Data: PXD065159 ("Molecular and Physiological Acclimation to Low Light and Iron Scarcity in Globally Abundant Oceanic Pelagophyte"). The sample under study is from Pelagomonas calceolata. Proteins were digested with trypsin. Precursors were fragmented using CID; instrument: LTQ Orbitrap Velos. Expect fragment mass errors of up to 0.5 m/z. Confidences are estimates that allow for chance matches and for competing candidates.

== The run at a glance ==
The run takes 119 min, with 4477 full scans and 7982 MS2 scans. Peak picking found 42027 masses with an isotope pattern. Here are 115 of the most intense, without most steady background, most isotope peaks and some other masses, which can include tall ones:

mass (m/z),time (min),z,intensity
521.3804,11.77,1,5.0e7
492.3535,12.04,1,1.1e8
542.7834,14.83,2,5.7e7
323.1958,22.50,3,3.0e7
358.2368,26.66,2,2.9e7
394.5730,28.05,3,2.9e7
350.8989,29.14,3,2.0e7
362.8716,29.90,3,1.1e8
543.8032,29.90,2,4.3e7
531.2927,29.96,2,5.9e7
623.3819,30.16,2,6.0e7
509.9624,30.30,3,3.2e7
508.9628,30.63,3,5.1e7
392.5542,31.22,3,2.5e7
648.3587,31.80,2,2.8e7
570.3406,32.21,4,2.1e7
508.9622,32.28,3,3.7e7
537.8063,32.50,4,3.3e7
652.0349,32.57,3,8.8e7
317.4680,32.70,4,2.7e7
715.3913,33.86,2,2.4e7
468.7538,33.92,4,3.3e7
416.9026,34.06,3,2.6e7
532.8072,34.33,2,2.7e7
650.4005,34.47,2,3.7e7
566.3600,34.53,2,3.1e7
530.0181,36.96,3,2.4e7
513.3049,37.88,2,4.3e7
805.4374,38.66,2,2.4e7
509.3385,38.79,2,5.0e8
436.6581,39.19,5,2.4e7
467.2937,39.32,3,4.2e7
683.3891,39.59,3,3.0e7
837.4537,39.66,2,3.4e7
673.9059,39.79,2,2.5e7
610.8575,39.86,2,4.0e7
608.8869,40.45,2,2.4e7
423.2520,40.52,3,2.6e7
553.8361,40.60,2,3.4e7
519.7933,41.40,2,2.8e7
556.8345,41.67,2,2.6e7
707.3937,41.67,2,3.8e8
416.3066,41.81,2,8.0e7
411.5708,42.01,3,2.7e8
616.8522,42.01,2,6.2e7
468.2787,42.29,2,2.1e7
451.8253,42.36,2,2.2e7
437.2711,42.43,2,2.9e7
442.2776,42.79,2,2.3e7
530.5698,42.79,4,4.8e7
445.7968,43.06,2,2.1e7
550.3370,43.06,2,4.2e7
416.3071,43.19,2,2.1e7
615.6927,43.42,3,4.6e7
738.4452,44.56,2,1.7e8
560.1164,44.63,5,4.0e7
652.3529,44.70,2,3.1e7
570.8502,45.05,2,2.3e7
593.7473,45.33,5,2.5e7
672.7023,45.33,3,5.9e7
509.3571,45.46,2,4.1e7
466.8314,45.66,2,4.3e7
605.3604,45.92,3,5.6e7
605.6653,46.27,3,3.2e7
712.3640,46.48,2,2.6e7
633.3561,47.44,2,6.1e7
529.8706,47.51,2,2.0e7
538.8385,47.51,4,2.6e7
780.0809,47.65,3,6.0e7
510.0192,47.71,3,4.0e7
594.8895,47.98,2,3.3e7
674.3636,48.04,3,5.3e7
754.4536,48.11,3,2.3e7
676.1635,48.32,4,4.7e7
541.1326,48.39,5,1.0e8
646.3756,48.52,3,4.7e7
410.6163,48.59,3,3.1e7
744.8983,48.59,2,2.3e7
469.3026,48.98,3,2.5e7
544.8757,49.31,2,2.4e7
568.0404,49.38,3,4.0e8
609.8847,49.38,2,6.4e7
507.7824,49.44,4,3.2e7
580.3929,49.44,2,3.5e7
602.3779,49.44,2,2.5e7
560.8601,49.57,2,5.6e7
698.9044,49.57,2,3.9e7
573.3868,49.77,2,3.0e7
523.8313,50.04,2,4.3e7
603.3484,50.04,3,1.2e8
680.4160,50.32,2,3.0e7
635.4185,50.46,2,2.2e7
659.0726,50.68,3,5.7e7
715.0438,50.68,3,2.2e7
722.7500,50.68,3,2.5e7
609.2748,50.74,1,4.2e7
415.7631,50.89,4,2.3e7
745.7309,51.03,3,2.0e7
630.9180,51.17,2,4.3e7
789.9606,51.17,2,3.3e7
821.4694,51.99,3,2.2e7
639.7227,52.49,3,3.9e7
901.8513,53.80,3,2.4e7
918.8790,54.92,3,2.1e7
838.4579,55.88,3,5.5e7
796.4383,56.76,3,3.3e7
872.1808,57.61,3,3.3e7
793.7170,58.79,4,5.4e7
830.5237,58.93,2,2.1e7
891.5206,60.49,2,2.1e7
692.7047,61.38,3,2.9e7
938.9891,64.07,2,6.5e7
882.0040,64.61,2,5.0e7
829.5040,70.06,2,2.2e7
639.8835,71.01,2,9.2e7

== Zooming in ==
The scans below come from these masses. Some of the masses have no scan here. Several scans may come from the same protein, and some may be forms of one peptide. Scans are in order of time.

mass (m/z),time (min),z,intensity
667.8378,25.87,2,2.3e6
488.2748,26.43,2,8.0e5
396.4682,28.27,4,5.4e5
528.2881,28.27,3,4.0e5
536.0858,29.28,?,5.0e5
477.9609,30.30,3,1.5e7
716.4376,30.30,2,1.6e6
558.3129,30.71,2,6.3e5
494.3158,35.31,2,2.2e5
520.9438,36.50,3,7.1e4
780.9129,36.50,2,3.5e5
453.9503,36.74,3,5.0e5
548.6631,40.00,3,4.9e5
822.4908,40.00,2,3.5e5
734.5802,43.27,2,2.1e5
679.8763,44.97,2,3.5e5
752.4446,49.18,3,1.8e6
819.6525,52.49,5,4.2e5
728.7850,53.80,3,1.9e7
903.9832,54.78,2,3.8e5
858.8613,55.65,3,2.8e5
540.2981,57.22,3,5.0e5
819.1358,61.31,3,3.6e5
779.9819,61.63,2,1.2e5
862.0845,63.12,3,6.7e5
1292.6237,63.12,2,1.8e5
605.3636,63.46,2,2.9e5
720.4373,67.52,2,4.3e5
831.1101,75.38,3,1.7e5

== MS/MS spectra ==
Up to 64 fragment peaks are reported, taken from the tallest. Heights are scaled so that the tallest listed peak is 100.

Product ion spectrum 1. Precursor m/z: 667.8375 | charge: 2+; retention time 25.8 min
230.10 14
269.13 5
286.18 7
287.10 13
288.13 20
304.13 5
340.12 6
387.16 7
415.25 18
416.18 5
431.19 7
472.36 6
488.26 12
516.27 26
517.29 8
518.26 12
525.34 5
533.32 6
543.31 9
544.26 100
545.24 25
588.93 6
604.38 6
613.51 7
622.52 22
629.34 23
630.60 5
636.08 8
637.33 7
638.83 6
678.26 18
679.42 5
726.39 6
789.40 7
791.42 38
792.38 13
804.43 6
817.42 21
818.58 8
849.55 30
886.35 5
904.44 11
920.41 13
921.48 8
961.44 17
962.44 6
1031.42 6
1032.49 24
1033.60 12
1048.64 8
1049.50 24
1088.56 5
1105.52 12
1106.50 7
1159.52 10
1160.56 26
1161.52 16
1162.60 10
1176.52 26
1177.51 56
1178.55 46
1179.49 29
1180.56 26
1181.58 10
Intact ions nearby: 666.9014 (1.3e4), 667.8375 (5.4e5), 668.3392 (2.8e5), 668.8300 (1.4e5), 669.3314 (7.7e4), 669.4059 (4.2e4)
Annotation:
y(2)-NH3	286.18
b(1)	287.10
b(2)	415.25
b(2) iso1	416.18
y(4)	431.19
a(3)	516.27
y(5)	518.26
b(3)	544.26
b(3) iso1	545.24
a(4)	629.34
y(6)	678.26
y(6) iso1	679.42
a(5)	789.40
y(7)	791.42
y(7) iso1	792.38
b(5)	817.42
b(5) iso1	818.58
b(6)-H2O	886.35
b(6)	904.44
y(8)	920.41
y(8) iso1	921.48
b(7)	961.44
b(7) iso1	962.44
y(9)-NH3	1031.42
b(8)	1032.49
b(8) iso1	1033.60
b(9)	1160.56
b(9) iso1	1161.52
Candidate peptides:
1. [+229.1629]-GQEIC[+57.0215]SGAQR, very strong
Source protein: aspartate--tRNA ligase (PECAL_5P21560, A0A8J2SW42)

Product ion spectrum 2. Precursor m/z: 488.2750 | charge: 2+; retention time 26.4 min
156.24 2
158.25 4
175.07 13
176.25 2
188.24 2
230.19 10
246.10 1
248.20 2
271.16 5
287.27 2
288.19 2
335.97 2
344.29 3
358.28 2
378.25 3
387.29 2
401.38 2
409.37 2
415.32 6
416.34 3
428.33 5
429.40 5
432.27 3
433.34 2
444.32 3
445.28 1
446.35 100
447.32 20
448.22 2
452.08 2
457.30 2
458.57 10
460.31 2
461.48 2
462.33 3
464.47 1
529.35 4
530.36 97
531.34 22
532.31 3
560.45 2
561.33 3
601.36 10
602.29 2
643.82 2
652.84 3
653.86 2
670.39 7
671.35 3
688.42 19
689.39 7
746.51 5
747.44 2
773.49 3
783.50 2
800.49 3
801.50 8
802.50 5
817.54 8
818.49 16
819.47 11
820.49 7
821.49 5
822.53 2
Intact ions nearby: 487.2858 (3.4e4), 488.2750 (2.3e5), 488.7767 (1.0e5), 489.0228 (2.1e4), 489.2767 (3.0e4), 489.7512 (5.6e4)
Annotation:
y(1)-NH3	158.25
y(1)	175.07
b(1)	287.27
b(2)	344.29
y(3)-NH3	358.28
a(3)	387.29
b(3)	415.32
y(4)-H2O	428.33
y(4)	446.35
y(4) iso1	447.32
b(4)	530.36
b(4) iso1	531.34
y(5)	561.33
b(5)	601.36
b(5) iso1	602.29
b(6)-H2O	670.39
b(6)	688.42
a(7)	773.49
b(7)-H2O	783.50
b(7)	801.50
b(7) iso1	802.50
Candidate peptides:
1. [+229.1629]-GGADASLR, very strong
Source protein: Beta-hexosaminidase bacterial type N-terminal domain-containing protein (PCAL00307_LOCUS12126, A0A7S4E820)

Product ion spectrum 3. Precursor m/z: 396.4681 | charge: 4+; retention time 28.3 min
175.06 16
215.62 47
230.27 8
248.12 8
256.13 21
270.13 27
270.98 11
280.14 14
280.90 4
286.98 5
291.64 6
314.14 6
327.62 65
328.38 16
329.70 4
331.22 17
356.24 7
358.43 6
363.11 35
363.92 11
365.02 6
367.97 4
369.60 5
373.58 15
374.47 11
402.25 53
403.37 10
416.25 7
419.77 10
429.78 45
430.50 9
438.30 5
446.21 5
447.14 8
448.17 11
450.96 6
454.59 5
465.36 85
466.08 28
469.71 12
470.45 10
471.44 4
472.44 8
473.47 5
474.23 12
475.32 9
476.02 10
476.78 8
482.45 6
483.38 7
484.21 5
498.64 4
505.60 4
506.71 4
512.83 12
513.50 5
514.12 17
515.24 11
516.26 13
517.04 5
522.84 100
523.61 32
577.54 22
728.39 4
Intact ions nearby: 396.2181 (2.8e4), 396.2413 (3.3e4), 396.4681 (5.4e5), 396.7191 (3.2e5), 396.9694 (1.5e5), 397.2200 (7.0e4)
Annotation:
y(1)	175.06
y(3) 2+	215.62
b(3) 2+	270.13
y(4) 2+	280.14
b(4) 2+	327.62
y(2) or b(1)	331.22
b(5) 2+	363.11
y(6) 2+	373.58
b(2)	402.25
b(2) iso1	403.37
b(6) 2+	419.77
y(7) 2+	429.78
b(7) 2+	448.17
y(8) 2+	465.36
b(11) 3+	470.45
b(8) 2+	512.83
y(9) 2+	522.84
b(9) 2+	577.54
Candidate peptides:
1. [+229.1629]-TAHDALGEEVRR, very strong
Source protein: CW-type domain-containing protein (PECAL_5P27290, A0A8J2SR36)

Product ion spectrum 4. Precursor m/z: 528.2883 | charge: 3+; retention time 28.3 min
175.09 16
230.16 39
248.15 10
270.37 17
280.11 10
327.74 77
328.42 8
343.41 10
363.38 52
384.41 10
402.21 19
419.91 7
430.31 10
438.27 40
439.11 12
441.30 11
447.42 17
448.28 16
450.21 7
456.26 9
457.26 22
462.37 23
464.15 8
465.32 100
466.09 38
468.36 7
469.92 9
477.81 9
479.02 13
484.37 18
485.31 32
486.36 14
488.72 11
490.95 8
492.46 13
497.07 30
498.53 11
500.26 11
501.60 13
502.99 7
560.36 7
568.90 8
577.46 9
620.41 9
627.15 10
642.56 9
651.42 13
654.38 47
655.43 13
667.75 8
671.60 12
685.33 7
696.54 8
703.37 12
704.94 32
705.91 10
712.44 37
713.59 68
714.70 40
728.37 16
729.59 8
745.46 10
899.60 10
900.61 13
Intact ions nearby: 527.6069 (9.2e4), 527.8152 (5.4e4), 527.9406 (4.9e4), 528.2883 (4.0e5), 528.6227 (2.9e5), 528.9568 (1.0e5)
Same neutral mass as scan 3, at another charge and at about the same time. The peaks in common include scan 3's b(2), b(3) 2+, b(4) 2+, b(5) 2+, b(6) 2+, b(9) 2+, y(1) and y(8) 2+.
Annotation:
y(1)	175.09
b(3) 2+	270.37
b(4) 2+	327.74
b(5) 2+	363.38
b(2)	402.21
b(6) 2+	419.91
y(3)	430.31
y(8) 2+	465.32
b(9) 2+	577.46
y(11) 2+ or b(10) 2+	627.15
b(4)	654.38
b(4) iso1	655.43
b(11) 2+	704.94
y(6)	745.46
Candidate peptides:
1. [+229.1629]-TAHDALGEEVRR, very strong
Source protein: CW-type domain-containing protein (PECAL_5P27290, A0A8J2SR36)

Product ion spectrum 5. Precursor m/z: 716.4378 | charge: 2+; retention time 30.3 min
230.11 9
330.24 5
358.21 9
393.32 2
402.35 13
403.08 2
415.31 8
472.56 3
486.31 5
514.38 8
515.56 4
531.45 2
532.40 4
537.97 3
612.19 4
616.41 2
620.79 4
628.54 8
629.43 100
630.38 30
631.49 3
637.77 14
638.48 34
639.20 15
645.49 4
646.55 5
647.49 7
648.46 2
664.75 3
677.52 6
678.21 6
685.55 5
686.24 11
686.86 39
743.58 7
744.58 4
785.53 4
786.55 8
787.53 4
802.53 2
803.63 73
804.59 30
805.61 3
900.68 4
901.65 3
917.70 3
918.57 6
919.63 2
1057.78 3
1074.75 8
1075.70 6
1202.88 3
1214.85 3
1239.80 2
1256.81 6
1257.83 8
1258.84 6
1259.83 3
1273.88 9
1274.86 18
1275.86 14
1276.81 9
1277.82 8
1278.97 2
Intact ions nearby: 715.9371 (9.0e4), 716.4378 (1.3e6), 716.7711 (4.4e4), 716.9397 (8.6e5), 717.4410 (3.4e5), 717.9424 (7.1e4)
Annotation:
a(1)	330.24
b(1)	358.21
y(5) 2+	402.35
b(2)	415.31
a(3)	486.31
b(3)	514.38
y(2)	532.40
y(8) 2+	537.97
y(3)-NH3	628.54
b(4)	629.43
b(4) iso1	630.38
y(3)	645.49
y(5)-H2O	785.53
y(5)-NH3	786.55
y(5)	803.63
y(5) iso1	804.59
y(6)	918.57
y(6) iso1	919.63
y(8)-NH3	1057.78
y(8)	1074.75
y(8) iso1	1075.70
b(8)-H2O	1239.80
b(8)	1257.83
b(8) iso1	1258.84
Candidate peptides:
1. [+229.1629]-QGVDGTIK[+229.1629]R, very strong
Source protein: Peroxisomal membrane protein MPV17 (PECAL_5P10660, A0A8J2ST67)

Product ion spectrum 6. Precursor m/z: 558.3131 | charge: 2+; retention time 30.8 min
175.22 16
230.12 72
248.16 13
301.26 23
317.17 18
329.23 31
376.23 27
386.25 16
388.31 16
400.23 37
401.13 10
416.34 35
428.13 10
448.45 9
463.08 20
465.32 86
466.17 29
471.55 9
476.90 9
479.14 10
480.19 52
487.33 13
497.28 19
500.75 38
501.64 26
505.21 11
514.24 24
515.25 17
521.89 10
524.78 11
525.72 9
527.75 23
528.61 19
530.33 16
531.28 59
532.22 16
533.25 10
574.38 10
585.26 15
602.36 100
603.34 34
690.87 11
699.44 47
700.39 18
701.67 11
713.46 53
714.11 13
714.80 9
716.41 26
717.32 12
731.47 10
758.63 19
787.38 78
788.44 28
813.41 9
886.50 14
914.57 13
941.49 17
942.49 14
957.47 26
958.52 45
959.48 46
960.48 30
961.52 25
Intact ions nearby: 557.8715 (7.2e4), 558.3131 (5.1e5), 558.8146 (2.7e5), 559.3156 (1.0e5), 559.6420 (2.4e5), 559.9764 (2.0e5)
Annotation:
y(1)	175.22
a(1)	301.26
b(1)	329.23
b(2)	400.23
b(2) iso1	401.13
y(4)-NH3	497.28
y(4)	514.24
b(3)	531.28
b(3) iso1	532.22
a(4)	574.38
y(5)	585.26
b(4)	602.36
b(4) iso1	603.34
b(5)	699.44
b(5) iso1	700.39
y(6)	716.41
y(6) iso1	717.32
y(7)	787.38
y(7) iso1	788.44
b(6)	813.41
b(7)	941.49
Candidate peptides:
1. [+229.1629]-VAMAPNQR, very strong
Source protein: Cilia- and flagella-associated protein 52 (PCAL00307_LOCUS10544, A0A7S3ZV62)

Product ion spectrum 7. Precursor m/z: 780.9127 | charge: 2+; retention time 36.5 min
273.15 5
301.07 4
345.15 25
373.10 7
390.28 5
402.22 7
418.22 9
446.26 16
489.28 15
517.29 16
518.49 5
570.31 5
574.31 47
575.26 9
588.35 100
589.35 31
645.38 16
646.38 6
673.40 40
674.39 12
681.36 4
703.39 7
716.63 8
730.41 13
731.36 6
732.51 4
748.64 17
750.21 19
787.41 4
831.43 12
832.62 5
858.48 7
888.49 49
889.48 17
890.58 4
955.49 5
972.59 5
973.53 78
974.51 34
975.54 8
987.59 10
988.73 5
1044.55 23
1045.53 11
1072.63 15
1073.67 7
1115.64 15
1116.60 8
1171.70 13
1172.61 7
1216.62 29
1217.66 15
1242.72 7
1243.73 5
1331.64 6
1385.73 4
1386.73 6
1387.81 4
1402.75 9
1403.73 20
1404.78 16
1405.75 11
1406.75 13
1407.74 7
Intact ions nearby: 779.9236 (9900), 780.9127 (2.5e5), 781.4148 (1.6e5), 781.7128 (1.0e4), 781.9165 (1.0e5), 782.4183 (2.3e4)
Annotation:
b(1)	345.15
y(4)-NH3	373.10
y(4)	390.28
a(2)	418.22
b(2)	446.26
y(5) or a(3)	489.28
b(3)	517.29
b(3) iso1	518.49
y(6)-H2O	570.31
b(4)	574.31
b(4) iso1	575.26
y(6)	588.35
y(6) iso1	589.35
a(5)	645.38
b(5)	673.40
b(5) iso1	674.39
y(7)	703.39
b(6)	730.41
b(6) iso1	731.36
b(7)	787.41
y(9)	831.43
y(9) iso1	832.62
b(8)	858.48
y(10)	888.49
y(10) iso1	889.48
b(9)-H2O	955.49
b(9)	973.53
b(9) iso1	974.51
y(11)	987.59
y(11) iso1	988.73
y(12)	1044.55
y(12) iso1	1045.53
b(10)	1072.63
b(10) iso1	1073.67
y(13)	1115.64
y(13) iso1	1116.60
b(11)	1171.70
b(11) iso1	1172.61
y(14)	1216.62
y(14) iso1	1217.66
b(12)	1242.72
b(12) iso1	1243.73
b(14)	1386.73
b(14) iso1	1387.81
Candidate peptides:
1. [+229.1629]-DTAGVGGADVVAGSR, very strong
Source protein: ATPase F1/V1/A1 complex alpha/beta subunit nucleotide-binding domain-containing protein (PECAL_1P30970, A0A8J2WYC1)

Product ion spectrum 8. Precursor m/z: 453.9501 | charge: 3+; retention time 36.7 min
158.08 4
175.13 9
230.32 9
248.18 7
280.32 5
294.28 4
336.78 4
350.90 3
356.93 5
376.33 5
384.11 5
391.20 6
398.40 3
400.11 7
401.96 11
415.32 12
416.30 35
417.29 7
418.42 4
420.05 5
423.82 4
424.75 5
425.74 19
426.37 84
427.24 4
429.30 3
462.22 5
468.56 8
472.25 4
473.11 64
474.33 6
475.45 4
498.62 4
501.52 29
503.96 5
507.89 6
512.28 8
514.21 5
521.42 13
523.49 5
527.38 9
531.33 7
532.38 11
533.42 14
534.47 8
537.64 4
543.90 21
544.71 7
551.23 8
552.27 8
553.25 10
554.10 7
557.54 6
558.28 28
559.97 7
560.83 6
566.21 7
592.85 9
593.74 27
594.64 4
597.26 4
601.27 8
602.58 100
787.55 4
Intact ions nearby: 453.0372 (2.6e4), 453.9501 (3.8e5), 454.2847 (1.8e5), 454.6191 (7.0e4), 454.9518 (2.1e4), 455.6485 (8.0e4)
Annotation:
y(1)	175.13
b(3) 2+	415.32
y(4)	416.30
y(4) iso1	417.29
b(4) 2+	473.11
b(5) 2+	501.52
y(5)	531.33
b(6) 2+	558.28
b(7) 2+	593.74
Candidate peptides:
1. [+229.1629]-K[+229.1629]LEDGLAR, strong
Source protein: Uncharacterized protein (PCAL00307_LOCUS20244, A0A7S4ED58)

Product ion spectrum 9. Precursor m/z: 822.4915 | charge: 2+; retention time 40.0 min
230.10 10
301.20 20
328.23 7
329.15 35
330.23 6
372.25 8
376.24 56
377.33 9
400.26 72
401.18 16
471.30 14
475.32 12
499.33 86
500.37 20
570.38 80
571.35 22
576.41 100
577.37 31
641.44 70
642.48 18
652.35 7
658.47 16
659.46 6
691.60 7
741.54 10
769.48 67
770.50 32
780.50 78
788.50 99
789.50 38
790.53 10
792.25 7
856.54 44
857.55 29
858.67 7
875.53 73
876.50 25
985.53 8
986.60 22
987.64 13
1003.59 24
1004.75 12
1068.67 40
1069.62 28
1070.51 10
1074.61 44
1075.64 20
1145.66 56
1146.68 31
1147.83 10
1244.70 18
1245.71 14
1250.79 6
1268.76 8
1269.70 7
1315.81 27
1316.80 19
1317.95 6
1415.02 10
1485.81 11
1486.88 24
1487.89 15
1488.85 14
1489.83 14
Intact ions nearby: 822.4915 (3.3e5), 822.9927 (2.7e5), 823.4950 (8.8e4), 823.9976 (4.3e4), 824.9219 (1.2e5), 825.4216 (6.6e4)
Annotation:
a(1)	301.20
b(1)	329.15
a(2)	372.25
y(1)	376.24
y(1) iso1	377.33
b(2)	400.26
b(2) iso1	401.18
a(3)	471.30
y(2)	475.32
b(3)	499.33
b(3) iso1	500.37
b(4)	570.38
b(4) iso1	571.35
y(3)	576.41
y(3) iso1	577.37
b(5)	641.44
b(5) iso1	642.48
y(11) 2+	658.47
y(4)	691.60
a(6)	741.54
b(6)	769.48
b(6) iso1	770.50
y(5)	788.50
y(5) iso1	789.50
b(7)	856.54
y(6)	875.53
y(6) iso1	876.50
y(7)-H2O	985.53
y(7)-NH3	986.60
y(7)-NH3 iso1	987.64
y(7)	1003.59
y(7) iso1	1004.75
b(9)	1068.67
b(9) iso1	1069.62
y(8)	1074.61
y(8) iso1	1075.64
y(9)	1145.66
y(9) iso1	1146.68
y(10)	1244.70
y(10) iso1	1245.71
b(11)-H2O	1250.79
b(11)	1268.76
b(11) iso1	1269.70
y(11)	1315.81
y(11) iso1	1316.80
Candidate peptides:
1. [+229.1629]-VAVAAQSPDTVK[+229.1629], very strong
Source protein: ATPase F1/V1/A1 complex alpha/beta subunit nucleotide-binding domain-containing protein (PECAL_1P30970, A0A8J2WYC1)

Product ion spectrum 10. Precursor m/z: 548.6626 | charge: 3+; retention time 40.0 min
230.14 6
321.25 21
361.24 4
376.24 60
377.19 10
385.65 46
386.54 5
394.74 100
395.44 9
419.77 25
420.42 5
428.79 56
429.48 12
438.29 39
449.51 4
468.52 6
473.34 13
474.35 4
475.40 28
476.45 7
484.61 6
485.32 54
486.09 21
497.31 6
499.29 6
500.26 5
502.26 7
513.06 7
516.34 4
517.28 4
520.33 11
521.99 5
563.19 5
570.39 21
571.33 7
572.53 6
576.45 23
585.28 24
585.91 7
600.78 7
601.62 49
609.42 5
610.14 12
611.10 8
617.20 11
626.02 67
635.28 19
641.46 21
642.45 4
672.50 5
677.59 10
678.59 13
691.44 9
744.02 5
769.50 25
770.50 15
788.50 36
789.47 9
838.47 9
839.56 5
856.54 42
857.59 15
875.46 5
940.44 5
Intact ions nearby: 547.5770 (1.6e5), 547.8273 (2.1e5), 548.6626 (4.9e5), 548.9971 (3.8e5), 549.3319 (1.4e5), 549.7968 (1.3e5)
The same neutral mass as scan 9, at another charge and at about the same time. Recurring here: that scan's b(6), b(7), y(1), y(2), y(3), y(4), y(5) and y(6).
Annotation:
b(5) 2+	321.25
y(1)	376.24
y(1) iso1	377.19
b(6) 2+	385.65
y(5) 2+	394.74
b(7)-H2O 2+	419.77
b(7) 2+	428.79
y(6) 2+	438.29
y(2)	475.40
y(2) iso1	476.45
b(3)	499.29
y(7) 2+	502.26
b(4)	570.39
b(4) iso1	571.33
y(3)	576.45
b(10) 2+	585.28
b(11)-H2O 2+	626.02
b(11) 2+	635.28
b(5)	641.46
b(5) iso1	642.45
y(4)	691.44
b(6)	769.50
y(5)	788.50
y(5) iso1	789.47
b(7)	856.54
b(7) iso1	857.59
y(6)	875.46
Candidate peptides:
1. [+229.1629]-VAVAAQSPDTVK[+229.1629], very strong
Source protein: ATPase F1/V1/A1 complex alpha/beta subunit nucleotide-binding domain-containing protein (PECAL_1P30970, A0A8J2WYC1)

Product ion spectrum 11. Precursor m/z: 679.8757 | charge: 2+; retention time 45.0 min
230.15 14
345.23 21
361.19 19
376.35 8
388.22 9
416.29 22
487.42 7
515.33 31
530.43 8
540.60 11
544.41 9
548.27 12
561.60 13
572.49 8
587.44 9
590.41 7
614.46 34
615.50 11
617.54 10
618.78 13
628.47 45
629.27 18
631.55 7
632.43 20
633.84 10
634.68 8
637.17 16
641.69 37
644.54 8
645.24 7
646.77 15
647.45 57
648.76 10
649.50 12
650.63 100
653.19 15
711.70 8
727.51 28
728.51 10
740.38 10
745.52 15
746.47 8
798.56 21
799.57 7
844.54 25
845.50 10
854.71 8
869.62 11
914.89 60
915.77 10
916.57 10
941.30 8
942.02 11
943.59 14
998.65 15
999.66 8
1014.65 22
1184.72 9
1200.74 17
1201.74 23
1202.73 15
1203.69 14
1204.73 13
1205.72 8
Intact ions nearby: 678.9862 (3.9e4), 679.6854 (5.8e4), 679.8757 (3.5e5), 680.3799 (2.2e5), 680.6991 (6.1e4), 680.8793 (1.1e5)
Annotation:
b(1)	345.23
y(3)	361.19
a(2)	388.22
b(2)	416.29
a(3)	487.42
b(3)	515.33
b(4)	614.46
b(4) iso1	615.50
y(6)	632.43
b(5)	727.51
b(5) iso1	728.51
y(7)	745.52
y(7) iso1	746.47
b(6)	798.56
b(6) iso1	799.57
y(8)	844.54
y(8) iso1	845.50
b(7)	869.62
y(9)	943.59
b(8)	998.65
b(8) iso1	999.66
y(10)	1014.65
b(10)	1184.72
Candidate peptides:
1. [+229.1629]-DAVVLAAEGER, very strong
Source protein: Band 7 domain-containing protein (PECAL_1P16830, A0A8J2S7B2)

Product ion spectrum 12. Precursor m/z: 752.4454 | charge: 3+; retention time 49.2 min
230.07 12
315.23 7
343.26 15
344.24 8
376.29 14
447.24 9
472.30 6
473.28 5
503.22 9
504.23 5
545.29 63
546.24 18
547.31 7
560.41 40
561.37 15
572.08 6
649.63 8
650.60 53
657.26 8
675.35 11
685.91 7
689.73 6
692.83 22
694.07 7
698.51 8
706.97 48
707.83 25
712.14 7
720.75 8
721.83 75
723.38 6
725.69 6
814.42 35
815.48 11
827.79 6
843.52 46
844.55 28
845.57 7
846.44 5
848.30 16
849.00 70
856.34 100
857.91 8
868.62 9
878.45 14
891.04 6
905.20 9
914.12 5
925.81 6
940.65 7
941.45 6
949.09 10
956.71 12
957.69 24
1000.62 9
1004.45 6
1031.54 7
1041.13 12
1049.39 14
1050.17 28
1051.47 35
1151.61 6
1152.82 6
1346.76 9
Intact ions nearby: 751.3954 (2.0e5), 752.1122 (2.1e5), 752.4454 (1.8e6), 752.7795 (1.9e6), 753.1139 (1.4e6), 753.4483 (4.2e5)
Annotation:
a(1)	315.23
b(1)	343.26
y(1)	376.29
y(2)	447.24
b(3)	545.29
b(3) iso1	546.24
y(3)	560.41
y(3) iso1	561.37
b(9) 2+	650.60
y(4)	675.35
y(9) 2+	685.91
b(10) 2+	706.97
y(10) 2+	721.83
b(6)	814.42
b(6) iso1	815.48
y(12) 2+	827.79
y(6)	843.52
y(6) iso1	844.55
b(13) 2+	848.30
y(13) 2+	856.34
b(14) 2+	905.20
b(15) 2+	940.65
y(7)	956.71
Candidate peptides:
1. [+229.1629]-ISDGPDAGK[+229.1629]LPADLAK[+229.1629], very strong
Source protein: Beta-hexosaminidase bacterial type N-terminal domain-containing protein (PCAL00307_LOCUS12126, A0A7S4E820)

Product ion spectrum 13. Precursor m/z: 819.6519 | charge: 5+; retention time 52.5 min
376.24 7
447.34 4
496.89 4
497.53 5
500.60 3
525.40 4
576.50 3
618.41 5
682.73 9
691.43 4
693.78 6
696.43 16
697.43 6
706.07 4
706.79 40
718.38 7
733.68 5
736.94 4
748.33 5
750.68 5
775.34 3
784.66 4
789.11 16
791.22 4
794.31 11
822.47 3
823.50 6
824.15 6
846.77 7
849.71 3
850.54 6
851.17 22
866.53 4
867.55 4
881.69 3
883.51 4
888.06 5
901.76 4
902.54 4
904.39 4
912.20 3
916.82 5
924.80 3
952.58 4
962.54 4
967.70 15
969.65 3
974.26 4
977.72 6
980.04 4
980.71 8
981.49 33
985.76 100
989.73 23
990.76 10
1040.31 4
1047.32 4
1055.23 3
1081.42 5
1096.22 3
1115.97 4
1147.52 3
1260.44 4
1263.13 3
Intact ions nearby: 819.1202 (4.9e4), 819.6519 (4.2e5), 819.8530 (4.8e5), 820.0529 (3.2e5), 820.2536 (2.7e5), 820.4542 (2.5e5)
Annotation:
y(1)	376.24
y(9) 2+	682.73
b(4)	696.43
b(4) iso1	697.43
y(14) 3+	706.79
y(4)	962.54
b(13) 2+	989.73
Candidate peptides:
1. [+229.1629]-GFFDNAFK[+229.1629]NESFDNK[+229.1629]PNAGSGLSTQK[+229.1629]K[+229.1629], very strong
Source protein: 2Fe-2S ferredoxin-type domain-containing protein (PCAL00307_LOCUS2806, A0A7S3ZLY0)

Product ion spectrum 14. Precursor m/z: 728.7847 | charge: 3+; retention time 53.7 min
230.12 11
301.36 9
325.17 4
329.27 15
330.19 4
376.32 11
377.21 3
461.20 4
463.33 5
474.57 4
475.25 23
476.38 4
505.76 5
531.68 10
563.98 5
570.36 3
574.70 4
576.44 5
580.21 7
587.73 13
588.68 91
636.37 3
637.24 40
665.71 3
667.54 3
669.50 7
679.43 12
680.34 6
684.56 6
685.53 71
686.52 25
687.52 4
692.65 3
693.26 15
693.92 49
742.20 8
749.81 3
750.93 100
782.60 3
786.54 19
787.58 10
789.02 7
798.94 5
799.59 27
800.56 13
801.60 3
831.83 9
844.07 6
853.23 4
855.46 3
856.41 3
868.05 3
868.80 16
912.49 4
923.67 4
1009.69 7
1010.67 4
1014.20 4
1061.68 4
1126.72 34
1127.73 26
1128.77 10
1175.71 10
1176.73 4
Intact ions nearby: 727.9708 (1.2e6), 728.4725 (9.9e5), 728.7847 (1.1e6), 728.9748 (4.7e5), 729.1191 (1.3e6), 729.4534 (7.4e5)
Annotation:
y(1)	376.32
y(1) iso1	377.21
y(2) or b(4) 2+	475.25
b(5) 2+	531.68
b(6) 2+	588.68
b(7) 2+	637.24
y(4)-H2O	667.54
y(4)	685.53
y(4) iso1	686.52
b(8) 2+	693.26
b(9) 2+	750.93
y(5)-NH3	782.60
y(5)	799.59
y(5) iso1	800.56
b(11) 2+	855.46
y(7)	1009.69
y(7) iso1	1010.67
b(5)	1061.68
b(6)	1175.71
b(6) iso1	1176.73
Candidate peptides:
1. [+229.1629]-K[+229.1629]TMEINPLNPIVK[+229.1629], very strong
Source protein: Heat shock protein 90 (PCAL00307_LOCUS10353, A0A7S3ZUZ5)

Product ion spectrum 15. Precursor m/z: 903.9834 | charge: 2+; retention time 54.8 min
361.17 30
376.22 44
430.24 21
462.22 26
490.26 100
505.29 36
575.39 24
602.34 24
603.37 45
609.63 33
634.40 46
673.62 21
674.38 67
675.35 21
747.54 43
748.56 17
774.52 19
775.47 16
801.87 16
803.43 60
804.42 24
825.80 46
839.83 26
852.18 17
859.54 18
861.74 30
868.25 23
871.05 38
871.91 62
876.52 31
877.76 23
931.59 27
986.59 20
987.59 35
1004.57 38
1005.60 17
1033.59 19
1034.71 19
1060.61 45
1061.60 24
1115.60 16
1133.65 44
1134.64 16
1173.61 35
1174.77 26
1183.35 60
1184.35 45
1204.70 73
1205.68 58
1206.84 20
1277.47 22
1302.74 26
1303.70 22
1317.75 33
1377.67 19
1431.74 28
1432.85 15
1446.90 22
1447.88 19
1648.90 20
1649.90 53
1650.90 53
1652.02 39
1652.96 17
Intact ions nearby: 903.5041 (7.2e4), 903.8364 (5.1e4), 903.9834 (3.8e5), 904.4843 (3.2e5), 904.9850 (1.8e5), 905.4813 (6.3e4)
Annotation:
b(1)	361.17
y(1)	376.22
a(2)	462.22
b(2)	490.26
y(2)	505.29
a(3)	575.39
b(3)	603.37
y(3)	634.40
b(4)	674.38
b(4) iso1	675.35
y(4)	747.54
y(4) iso1	748.56
b(5)	803.43
b(5) iso1	804.42
y(5)-NH3	859.54
y(5)	876.52
b(6)	931.59
y(6)-H2O	986.59
y(6)	1004.57
y(6) iso1	1005.60
b(7)	1060.61
b(7) iso1	1061.60
y(7)-H2O	1115.60
y(7)	1133.65
y(7) iso1	1134.64
b(8)	1173.61
b(8) iso1	1174.77
y(8)	1204.70
y(8) iso1	1205.68
b(9)	1302.74
b(9) iso1	1303.70
y(9)	1317.75
b(10)	1431.74
b(10) iso1	1432.85
y(10)	1446.90
y(10) iso1	1447.88
Candidate peptides:
1. [+229.1629]-MEIAEQELEEK[+229.1629], very strong
Source protein: Uncharacterized protein (PECAL_2P24290, A0A8J2WVS5)

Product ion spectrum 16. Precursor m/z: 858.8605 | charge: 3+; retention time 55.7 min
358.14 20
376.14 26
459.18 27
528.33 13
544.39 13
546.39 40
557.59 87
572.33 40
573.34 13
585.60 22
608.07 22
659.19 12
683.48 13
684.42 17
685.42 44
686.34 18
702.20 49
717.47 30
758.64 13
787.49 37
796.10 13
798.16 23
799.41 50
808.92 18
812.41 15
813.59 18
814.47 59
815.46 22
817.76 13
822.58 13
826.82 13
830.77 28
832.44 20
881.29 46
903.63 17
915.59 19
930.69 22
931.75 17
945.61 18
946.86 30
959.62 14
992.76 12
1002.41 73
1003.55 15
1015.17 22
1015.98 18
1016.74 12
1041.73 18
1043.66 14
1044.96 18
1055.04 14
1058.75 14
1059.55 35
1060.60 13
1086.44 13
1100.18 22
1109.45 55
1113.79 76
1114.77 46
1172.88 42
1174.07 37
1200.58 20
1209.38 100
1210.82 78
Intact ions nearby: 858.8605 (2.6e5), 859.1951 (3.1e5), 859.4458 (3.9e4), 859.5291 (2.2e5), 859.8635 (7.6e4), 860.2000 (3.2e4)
Annotation:
b(1) or y(1)-H2O	358.14
y(1)	376.14
b(2)	459.18
y(3)-H2O	528.33
a(3)	544.39
y(3)	546.39
y(6) 2+	557.59
b(3)	572.33
b(3) iso1	573.34
y(7) 2+	608.07
b(4)	685.42
b(4) iso1	686.34
y(9) 2+	702.20
y(10) 2+	758.64
y(11) 2+	787.49
b(5)	814.47
b(5) iso1	815.46
y(12) 2+	830.77
y(13) 2+	881.29
y(4)	903.63
b(6)	915.59
y(14) 2+	945.61
y(15) 2+ or b(7)	1002.41
b(15) 2+	1015.17
y(5)	1016.74
b(16) 2+	1043.66
y(16) 2+	1058.75
b(8)	1059.55
b(8) iso1	1060.60
b(17) 2+ or y(17)-H2O 2+	1100.18
y(17) 2+	1109.45
y(6)	1113.79
y(6) iso1	1114.77
Candidate peptides:
1. [+229.1629]-QTIIETSGISTTPLK[+229.1629]GLK[+229.1629], very strong
Source protein: Alpha-D-phosphohexomutase alpha/beta/alpha domain-containing protein (PECAL_1P19360, A0A8J2S7M7)

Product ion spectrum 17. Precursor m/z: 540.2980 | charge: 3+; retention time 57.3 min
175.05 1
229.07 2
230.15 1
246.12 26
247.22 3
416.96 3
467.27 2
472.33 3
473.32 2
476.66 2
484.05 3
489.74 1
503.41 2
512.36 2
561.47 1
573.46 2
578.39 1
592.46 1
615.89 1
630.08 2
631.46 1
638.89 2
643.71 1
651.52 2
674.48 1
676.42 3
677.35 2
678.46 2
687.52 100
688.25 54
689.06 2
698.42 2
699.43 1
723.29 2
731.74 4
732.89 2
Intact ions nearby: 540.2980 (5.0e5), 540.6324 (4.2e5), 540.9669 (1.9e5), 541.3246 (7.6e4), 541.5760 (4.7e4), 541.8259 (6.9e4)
Annotation:
y(2)-NH3	229.07
y(2)	246.12
b(5) 2+	416.96
y(8) 2+	472.33
b(4)	676.42
b(4) iso1	677.35
b(10) 2+	687.52
Candidate peptides:
1. [+229.1629]-SIMDRLEALDAR, strong
Source protein: ATPase F1/V1/A1 complex alpha/beta subunit nucleotide-binding domain-containing protein (PECAL_1P30970, A0A8J2WYC1)

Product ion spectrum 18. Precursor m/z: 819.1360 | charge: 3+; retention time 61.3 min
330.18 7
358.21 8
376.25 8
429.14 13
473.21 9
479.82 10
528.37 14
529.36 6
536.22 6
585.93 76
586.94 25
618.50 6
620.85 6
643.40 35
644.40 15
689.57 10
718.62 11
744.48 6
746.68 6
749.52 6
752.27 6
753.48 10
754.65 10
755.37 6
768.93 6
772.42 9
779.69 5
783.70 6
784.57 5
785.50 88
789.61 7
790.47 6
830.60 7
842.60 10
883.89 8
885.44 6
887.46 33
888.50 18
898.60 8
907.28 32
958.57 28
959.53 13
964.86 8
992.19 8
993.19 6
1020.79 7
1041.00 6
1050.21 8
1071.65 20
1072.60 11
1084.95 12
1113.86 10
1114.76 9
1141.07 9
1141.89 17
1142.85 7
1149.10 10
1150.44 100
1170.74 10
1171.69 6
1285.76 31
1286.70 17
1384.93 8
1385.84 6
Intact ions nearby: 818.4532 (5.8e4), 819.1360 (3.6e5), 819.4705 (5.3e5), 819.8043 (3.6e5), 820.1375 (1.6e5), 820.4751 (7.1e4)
Annotation:
a(2)	330.18
b(2)	358.21
b(3)	429.14
y(4)	473.21
y(6) 2+ or b(8) 2+	479.82
b(4)	528.37
b(4) iso1	529.36
b(10) 2+	585.93
a(6)	744.48
b(6)	772.42
y(5)	830.60
y(13) 2+	842.60
b(7)	887.46
b(7) iso1	888.50
y(14) 2+	907.28
y(6) or b(8)	958.57
y(15) 2+	964.86
b(15) 2+	992.19
b(16) 2+	1020.79
y(7) or b(9)	1071.65
b(17) 2+ or y(18) 2+	1084.95
b(18) 2+	1141.07
y(8) or b(10)	1170.74
y(9) or b(11)	1285.76
y(10)	1384.93
y(10) iso1	1385.84
Candidate peptides:
1. [+229.1629]-GAAVDEDALVDVLQK[+229.1629]GQIR, very strong
Source protein: D-isomer specific 2-hydroxyacid dehydrogenase NAD-binding domain-containing protein (PCAL00307_LOCUS18461, A0A7S4EC25)

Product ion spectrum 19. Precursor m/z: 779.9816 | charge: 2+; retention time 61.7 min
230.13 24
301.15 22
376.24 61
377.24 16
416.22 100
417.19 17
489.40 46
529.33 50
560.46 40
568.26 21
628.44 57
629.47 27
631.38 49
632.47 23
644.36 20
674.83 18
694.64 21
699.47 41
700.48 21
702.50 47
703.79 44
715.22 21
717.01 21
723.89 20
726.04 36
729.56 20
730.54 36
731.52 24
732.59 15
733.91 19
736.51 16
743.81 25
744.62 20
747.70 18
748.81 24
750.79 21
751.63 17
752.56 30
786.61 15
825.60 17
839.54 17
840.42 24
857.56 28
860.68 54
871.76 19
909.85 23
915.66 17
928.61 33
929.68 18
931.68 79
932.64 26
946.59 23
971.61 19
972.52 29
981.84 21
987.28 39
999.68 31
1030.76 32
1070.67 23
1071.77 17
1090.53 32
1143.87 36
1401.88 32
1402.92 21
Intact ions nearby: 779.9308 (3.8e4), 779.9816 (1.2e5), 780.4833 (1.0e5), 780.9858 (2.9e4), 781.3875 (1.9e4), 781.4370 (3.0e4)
Annotation:
b(1)	301.15
y(1)	376.24
y(1) iso1	377.24
b(2)	416.22
b(2) iso1	417.19
y(2)	489.40
b(3)	529.33
y(3)	560.46
b(4)	628.44
b(4) iso1	629.47
y(4)	631.38
y(4) iso1	632.47
b(5)	699.47
b(5) iso1	700.48
y(5)	702.50
b(6)	786.61
b(7)-H2O	839.54
b(7)	857.56
y(7)	860.68
b(8)	928.61
b(8) iso1	929.68
y(8)	931.68
y(8) iso1	932.64
a(9)	971.61
b(9)	999.68
y(9)	1030.76
b(10)	1070.67
b(10) iso1	1071.77
y(10)	1143.87
Candidate peptides:
1. [+229.1629]-ADIVASAAAALK[+229.1629], very strong
Source protein: Beta-hexosaminidase bacterial type N-terminal domain-containing protein (PCAL00307_LOCUS12126, A0A7S4E820)

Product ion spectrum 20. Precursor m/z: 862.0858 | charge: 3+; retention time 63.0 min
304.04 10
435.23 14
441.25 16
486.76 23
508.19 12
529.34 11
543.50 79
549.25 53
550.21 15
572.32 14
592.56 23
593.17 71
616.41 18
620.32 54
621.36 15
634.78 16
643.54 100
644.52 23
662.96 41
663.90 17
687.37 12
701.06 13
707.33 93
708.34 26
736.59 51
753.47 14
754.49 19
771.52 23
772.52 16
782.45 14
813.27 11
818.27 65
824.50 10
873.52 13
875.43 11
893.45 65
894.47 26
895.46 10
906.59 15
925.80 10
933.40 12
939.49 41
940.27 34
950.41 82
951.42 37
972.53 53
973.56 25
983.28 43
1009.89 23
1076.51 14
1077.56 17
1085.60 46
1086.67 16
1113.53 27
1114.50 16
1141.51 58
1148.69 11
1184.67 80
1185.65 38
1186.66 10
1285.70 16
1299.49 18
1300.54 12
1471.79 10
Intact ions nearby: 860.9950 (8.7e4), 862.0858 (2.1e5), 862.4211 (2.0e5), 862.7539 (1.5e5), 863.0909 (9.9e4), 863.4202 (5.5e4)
Annotation:
y(2)	304.04
y(3)	435.23
b(3)	529.34
b(8) 2+	543.50
y(4)	549.25
y(4) iso1	550.21
b(4)	616.41
y(5)	620.32
y(5) iso1	621.36
b(10) 2+	643.54
b(11)-H2O 2+	662.96
y(12) 2+	701.06
y(6)	707.33
y(6) iso1	708.34
b(12) 2+	736.59
b(13) 2+	818.27
b(6)	873.52
y(7)-H2O	875.43
y(7)	893.45
y(7) iso1	894.47
y(8)-NH3	933.40
b(15) 2+	939.49
y(8)	950.41
y(8) iso1	951.42
b(7)	972.53
b(7) iso1	973.56
b(16) 2+	983.28
b(8)	1085.60
b(8) iso1	1086.67
y(9)	1113.53
y(9) iso1	1114.50
b(19) 2+	1141.51
b(9)	1184.67
b(9) iso1	1185.65
b(10)	1285.70
y(11)	1299.49
y(11) iso1	1300.54
b(12)	1471.79
Candidate peptides:
1. [+229.1629]-LADSPC[+57.0215]VLVTGEYGWSANMER, very strong
Source protein: Heat shock protein 90 (PCAL00307_LOCUS10353, A0A7S3ZUZ5)

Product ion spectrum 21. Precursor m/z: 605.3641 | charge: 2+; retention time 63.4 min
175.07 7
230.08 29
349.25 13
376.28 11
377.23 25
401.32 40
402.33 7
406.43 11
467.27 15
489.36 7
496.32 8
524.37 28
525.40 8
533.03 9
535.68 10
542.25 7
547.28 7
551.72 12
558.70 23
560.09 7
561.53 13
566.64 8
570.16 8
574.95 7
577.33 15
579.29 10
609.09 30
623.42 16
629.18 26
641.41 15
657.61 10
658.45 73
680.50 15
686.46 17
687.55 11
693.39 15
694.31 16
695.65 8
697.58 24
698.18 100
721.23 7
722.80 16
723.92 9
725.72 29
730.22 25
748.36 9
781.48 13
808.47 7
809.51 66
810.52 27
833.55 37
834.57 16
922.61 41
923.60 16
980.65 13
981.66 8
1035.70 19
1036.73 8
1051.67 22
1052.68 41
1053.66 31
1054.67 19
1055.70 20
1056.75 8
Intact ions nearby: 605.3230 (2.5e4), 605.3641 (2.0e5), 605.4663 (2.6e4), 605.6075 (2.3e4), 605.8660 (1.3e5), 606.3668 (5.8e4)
Annotation:
y(1)	175.07
a(1)	349.25
b(1)	377.23
y(3)	401.32
y(3) iso1	402.33
a(2)	496.32
b(2)	524.37
b(2) iso1	525.40
b(3)	623.42
b(4)	680.50
y(6)	686.46
a(5)	781.48
b(5)	809.51
b(5) iso1	810.52
y(7)	833.55
y(7) iso1	834.57
b(6)	922.61
b(6) iso1	923.60
b(7)	1035.70
b(7) iso1	1036.73
Candidate peptides:
1. [+229.1629]-FFVGEIIR, very strong
Source protein: GTPase Era (PECAL_1P30320, A0A8J2WUV9)

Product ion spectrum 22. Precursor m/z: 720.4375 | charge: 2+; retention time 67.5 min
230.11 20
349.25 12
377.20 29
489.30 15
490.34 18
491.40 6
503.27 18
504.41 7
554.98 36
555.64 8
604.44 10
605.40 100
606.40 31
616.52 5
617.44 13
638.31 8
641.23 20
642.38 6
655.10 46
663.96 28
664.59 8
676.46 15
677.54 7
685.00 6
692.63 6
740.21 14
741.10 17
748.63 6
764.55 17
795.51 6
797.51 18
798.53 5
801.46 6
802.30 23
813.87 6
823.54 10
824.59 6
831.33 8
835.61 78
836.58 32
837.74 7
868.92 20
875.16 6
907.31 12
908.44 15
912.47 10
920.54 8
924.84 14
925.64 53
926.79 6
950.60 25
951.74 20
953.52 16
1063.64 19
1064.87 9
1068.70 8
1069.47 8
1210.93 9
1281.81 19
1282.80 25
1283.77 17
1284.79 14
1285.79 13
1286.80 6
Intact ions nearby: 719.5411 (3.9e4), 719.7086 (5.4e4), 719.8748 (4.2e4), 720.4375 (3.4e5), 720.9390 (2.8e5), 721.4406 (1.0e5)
Annotation:
a(1)	349.25
b(1)	377.20
y(2)	489.30
b(2)	490.34
b(2) iso1	491.40
b(3)	605.40
b(3) iso1	606.40
y(3)	617.44
b(7) 2+	655.10
b(4)	676.46
b(4) iso1	677.54
y(4)	764.55
a(5)	795.51
b(5)	823.54
b(5) iso1	824.59
y(5)	835.61
y(5) iso1	836.58
y(6)	950.60
y(7)	1063.64
Candidate peptides:
1. [+229.1629]-FIDAFQK[+229.1629]L, very strong
Source protein: DUF1995 domain-containing protein (PECAL_5P22450, A0A8J2SYR0)

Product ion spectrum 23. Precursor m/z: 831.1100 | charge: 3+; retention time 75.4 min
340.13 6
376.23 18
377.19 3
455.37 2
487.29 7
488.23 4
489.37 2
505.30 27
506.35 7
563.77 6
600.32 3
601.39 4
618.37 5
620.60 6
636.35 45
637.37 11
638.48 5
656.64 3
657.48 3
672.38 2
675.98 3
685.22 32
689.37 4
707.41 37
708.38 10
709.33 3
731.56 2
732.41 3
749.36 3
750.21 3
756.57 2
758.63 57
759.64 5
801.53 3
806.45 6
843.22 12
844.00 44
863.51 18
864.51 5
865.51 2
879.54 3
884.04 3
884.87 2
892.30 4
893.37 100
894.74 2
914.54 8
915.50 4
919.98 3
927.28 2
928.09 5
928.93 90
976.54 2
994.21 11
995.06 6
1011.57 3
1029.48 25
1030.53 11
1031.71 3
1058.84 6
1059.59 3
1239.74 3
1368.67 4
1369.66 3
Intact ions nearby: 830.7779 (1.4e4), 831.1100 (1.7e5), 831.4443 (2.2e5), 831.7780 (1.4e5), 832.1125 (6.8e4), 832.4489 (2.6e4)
Annotation:
y(1)	376.23
y(1) iso1	377.19
y(2)-H2O	487.29
y(2)	505.30
y(2) iso1	506.35
b(9) 2+	563.77
b(4)	601.39
y(3)	636.35
y(3) iso1	637.37
b(5)	672.38
b(11) 2+	685.22
y(4)-H2O	689.37
y(4)	707.41
y(4) iso1	708.38
b(12)-H2O 2+	749.36
b(12) 2+	758.63
b(6)	801.53
y(5)	806.45
b(14) 2+	843.22
y(6)	863.51
y(6) iso1	864.51
b(15) 2+	893.37
b(7)	914.54
b(7) iso1	915.50
b(16) 2+	928.93
y(7)	976.54
b(17) 2+	994.21
b(8)-H2O	1011.57
b(8)	1029.48
b(8) iso1	1030.53
b(10)	1239.74
b(11)	1368.67
b(11) iso1	1369.66
Candidate peptides:
1. [+229.1629]-ANGEAELDPLEFLGVAMEK[+229.1629], very strong
Source protein: ABC transporter domain-containing protein (PECAL_5P08800, A0A8J2SX72)

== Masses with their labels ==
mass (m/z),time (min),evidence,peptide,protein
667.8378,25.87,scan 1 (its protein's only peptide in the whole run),[+229.1629]-GQEIC[+57.0215]SGAQR,aspartate--tRNA ligase (A0A8J2SW42) (rests on one peptide)
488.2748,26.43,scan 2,[+229.1629]-GGADASLR,Beta-hexosaminidase bacterial type N-terminal domain-containing protein (A0A7S4E820)
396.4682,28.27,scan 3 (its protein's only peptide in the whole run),[+229.1629]-TAHDALGEEVRR,CW-type domain-containing protein (A0A8J2SR36) (rests on one peptide)
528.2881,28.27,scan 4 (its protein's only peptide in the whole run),[+229.1629]-TAHDALGEEVRR,CW-type domain-containing protein (A0A8J2SR36) (rests on one peptide)
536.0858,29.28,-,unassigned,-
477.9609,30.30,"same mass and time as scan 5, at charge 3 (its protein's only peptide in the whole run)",[+229.1629]-QGVDGTIK[+229.1629]R,Peroxisomal membrane protein MPV17 (A0A8J2ST67) (rests on one peptide)
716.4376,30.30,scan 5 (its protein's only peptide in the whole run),[+229.1629]-QGVDGTIK[+229.1629]R,Peroxisomal membrane protein MPV17 (A0A8J2ST67) (rests on one peptide)
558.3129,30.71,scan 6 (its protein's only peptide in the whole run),[+229.1629]-VAMAPNQR,Cilia- and flagella-associated protein 52 (A0A7S3ZV62) (rests on one peptide)
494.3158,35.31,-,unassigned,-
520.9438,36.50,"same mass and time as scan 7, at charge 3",[+229.1629]-DTAGVGGADVVAGSR,ATPase F1/V1/A1 complex alpha/beta subunit nucleotide-binding domain-containing protein (A0A8J2WYC1)
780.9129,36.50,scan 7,[+229.1629]-DTAGVGGADVVAGSR,ATPase F1/V1/A1 complex alpha/beta subunit nucleotide-binding domain-containing protein (A0A8J2WYC1)
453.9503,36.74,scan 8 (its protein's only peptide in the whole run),[+229.1629]-K[+229.1629]LEDGLAR,Uncharacterized protein (A0A7S4ED58) (rests on one peptide)
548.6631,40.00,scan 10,[+229.1629]-VAVAAQSPDTVK[+229.1629],ATPase F1/V1/A1 complex alpha/beta subunit nucleotide-binding domain-containing protein (A0A8J2WYC1)
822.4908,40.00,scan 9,[+229.1629]-VAVAAQSPDTVK[+229.1629],ATPase F1/V1/A1 complex alpha/beta subunit nucleotide-binding domain-containing protein (A0A8J2WYC1)
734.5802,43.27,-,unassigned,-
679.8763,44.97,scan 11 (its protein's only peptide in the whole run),[+229.1629]-DAVVLAAEGER,Band 7 domain-containing protein (A0A8J2S7B2) (rests on one peptide)
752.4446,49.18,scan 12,[+229.1629]-ISDGPDAGK[+229.1629]LPADLAK[+229.1629],Beta-hexosaminidase bacterial type N-terminal domain-containing protein (A0A7S4E820)
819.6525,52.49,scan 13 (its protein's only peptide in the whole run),[+229.1629]-GFFDNAFK[+229.1629]NESFDNK[+229.1629]PNAGSGLSTQK[+229.1629]K[+229.1629],2Fe-2S ferredoxin-type domain-containing protein (A0A7S3ZLY0) (rests on one peptide)
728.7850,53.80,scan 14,[+229.1629]-K[+229.1629]TMEINPLNPIVK[+229.1629],Heat shock protein 90 (A0A7S3ZUZ5)
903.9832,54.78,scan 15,[+229.1629]-MEIAEQELEEK[+229.1629],Uncharacterized protein (A0A8J2WVS5)
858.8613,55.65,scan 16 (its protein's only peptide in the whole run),[+229.1629]-QTIIETSGISTTPLK[+229.1629]GLK[+229.1629],Alpha-D-phosphohexomutase alpha/beta/alpha domain-containing protein (A0A8J2S7M7) (rests on one peptide)
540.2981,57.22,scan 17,[+229.1629]-SIMDRLEALDAR,ATPase F1/V1/A1 complex alpha/beta subunit nucleotide-binding domain-containing protein (A0A8J2WYC1)
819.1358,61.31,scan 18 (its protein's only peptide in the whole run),[+229.1629]-GAAVDEDALVDVLQK[+229.1629]GQIR,D-isomer specific 2-hydroxyacid dehydrogenase NAD-binding domain-containing protein (A0A7S4EC25) (rests on one peptide)
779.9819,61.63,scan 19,[+229.1629]-ADIVASAAAALK[+229.1629],Beta-hexosaminidase bacterial type N-terminal domain-containing protein (A0A7S4E820)
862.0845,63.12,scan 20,[+229.1629]-LADSPC[+57.0215]VLVTGEYGWSANMER,Heat shock protein 90 (A0A7S3ZUZ5)
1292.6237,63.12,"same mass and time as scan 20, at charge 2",[+229.1629]-LADSPC[+57.0215]VLVTGEYGWSANMER,Heat shock protein 90 (A0A7S3ZUZ5)
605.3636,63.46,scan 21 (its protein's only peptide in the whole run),[+229.1629]-FFVGEIIR,GTPase Era (A0A8J2WUV9) (rests on one peptide)
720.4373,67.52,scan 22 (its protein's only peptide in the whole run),[+229.1629]-FIDAFQK[+229.1629]L,DUF1995 domain-containing protein (A0A8J2SYR0) (rests on one peptide)
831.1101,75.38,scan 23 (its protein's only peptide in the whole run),[+229.1629]-ANGEAELDPLEFLGVAMEK[+229.1629],ABC transporter domain-containing protein (A0A8J2SX72) (rests on one peptide)

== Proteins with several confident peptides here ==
- Scans 2, 12 and 19: 3 peptides of Beta-hexosaminidase bacterial type N-terminal domain-containing protein (PCAL00307_LOCUS12126, A0A7S4E820). These scans cover residues 40-51 and 209-232 of its 1061 residues.
- Scans 7, 9, 10 and 17: 3 peptides of ATPase F1/V1/A1 complex alpha/beta subunit nucleotide-binding domain-containing protein (PECAL_1P30970, A0A8J2WYC1). These scans cover residues 58-72, 221-232 and 386-397 of its 598 residues.
- Scans 14 and 20: 2 peptides of Heat shock protein 90 (PCAL00307_LOCUS10353, A0A7S3ZUZ5). These scans cover residues 36-56 and 76-88 of its 174 residues.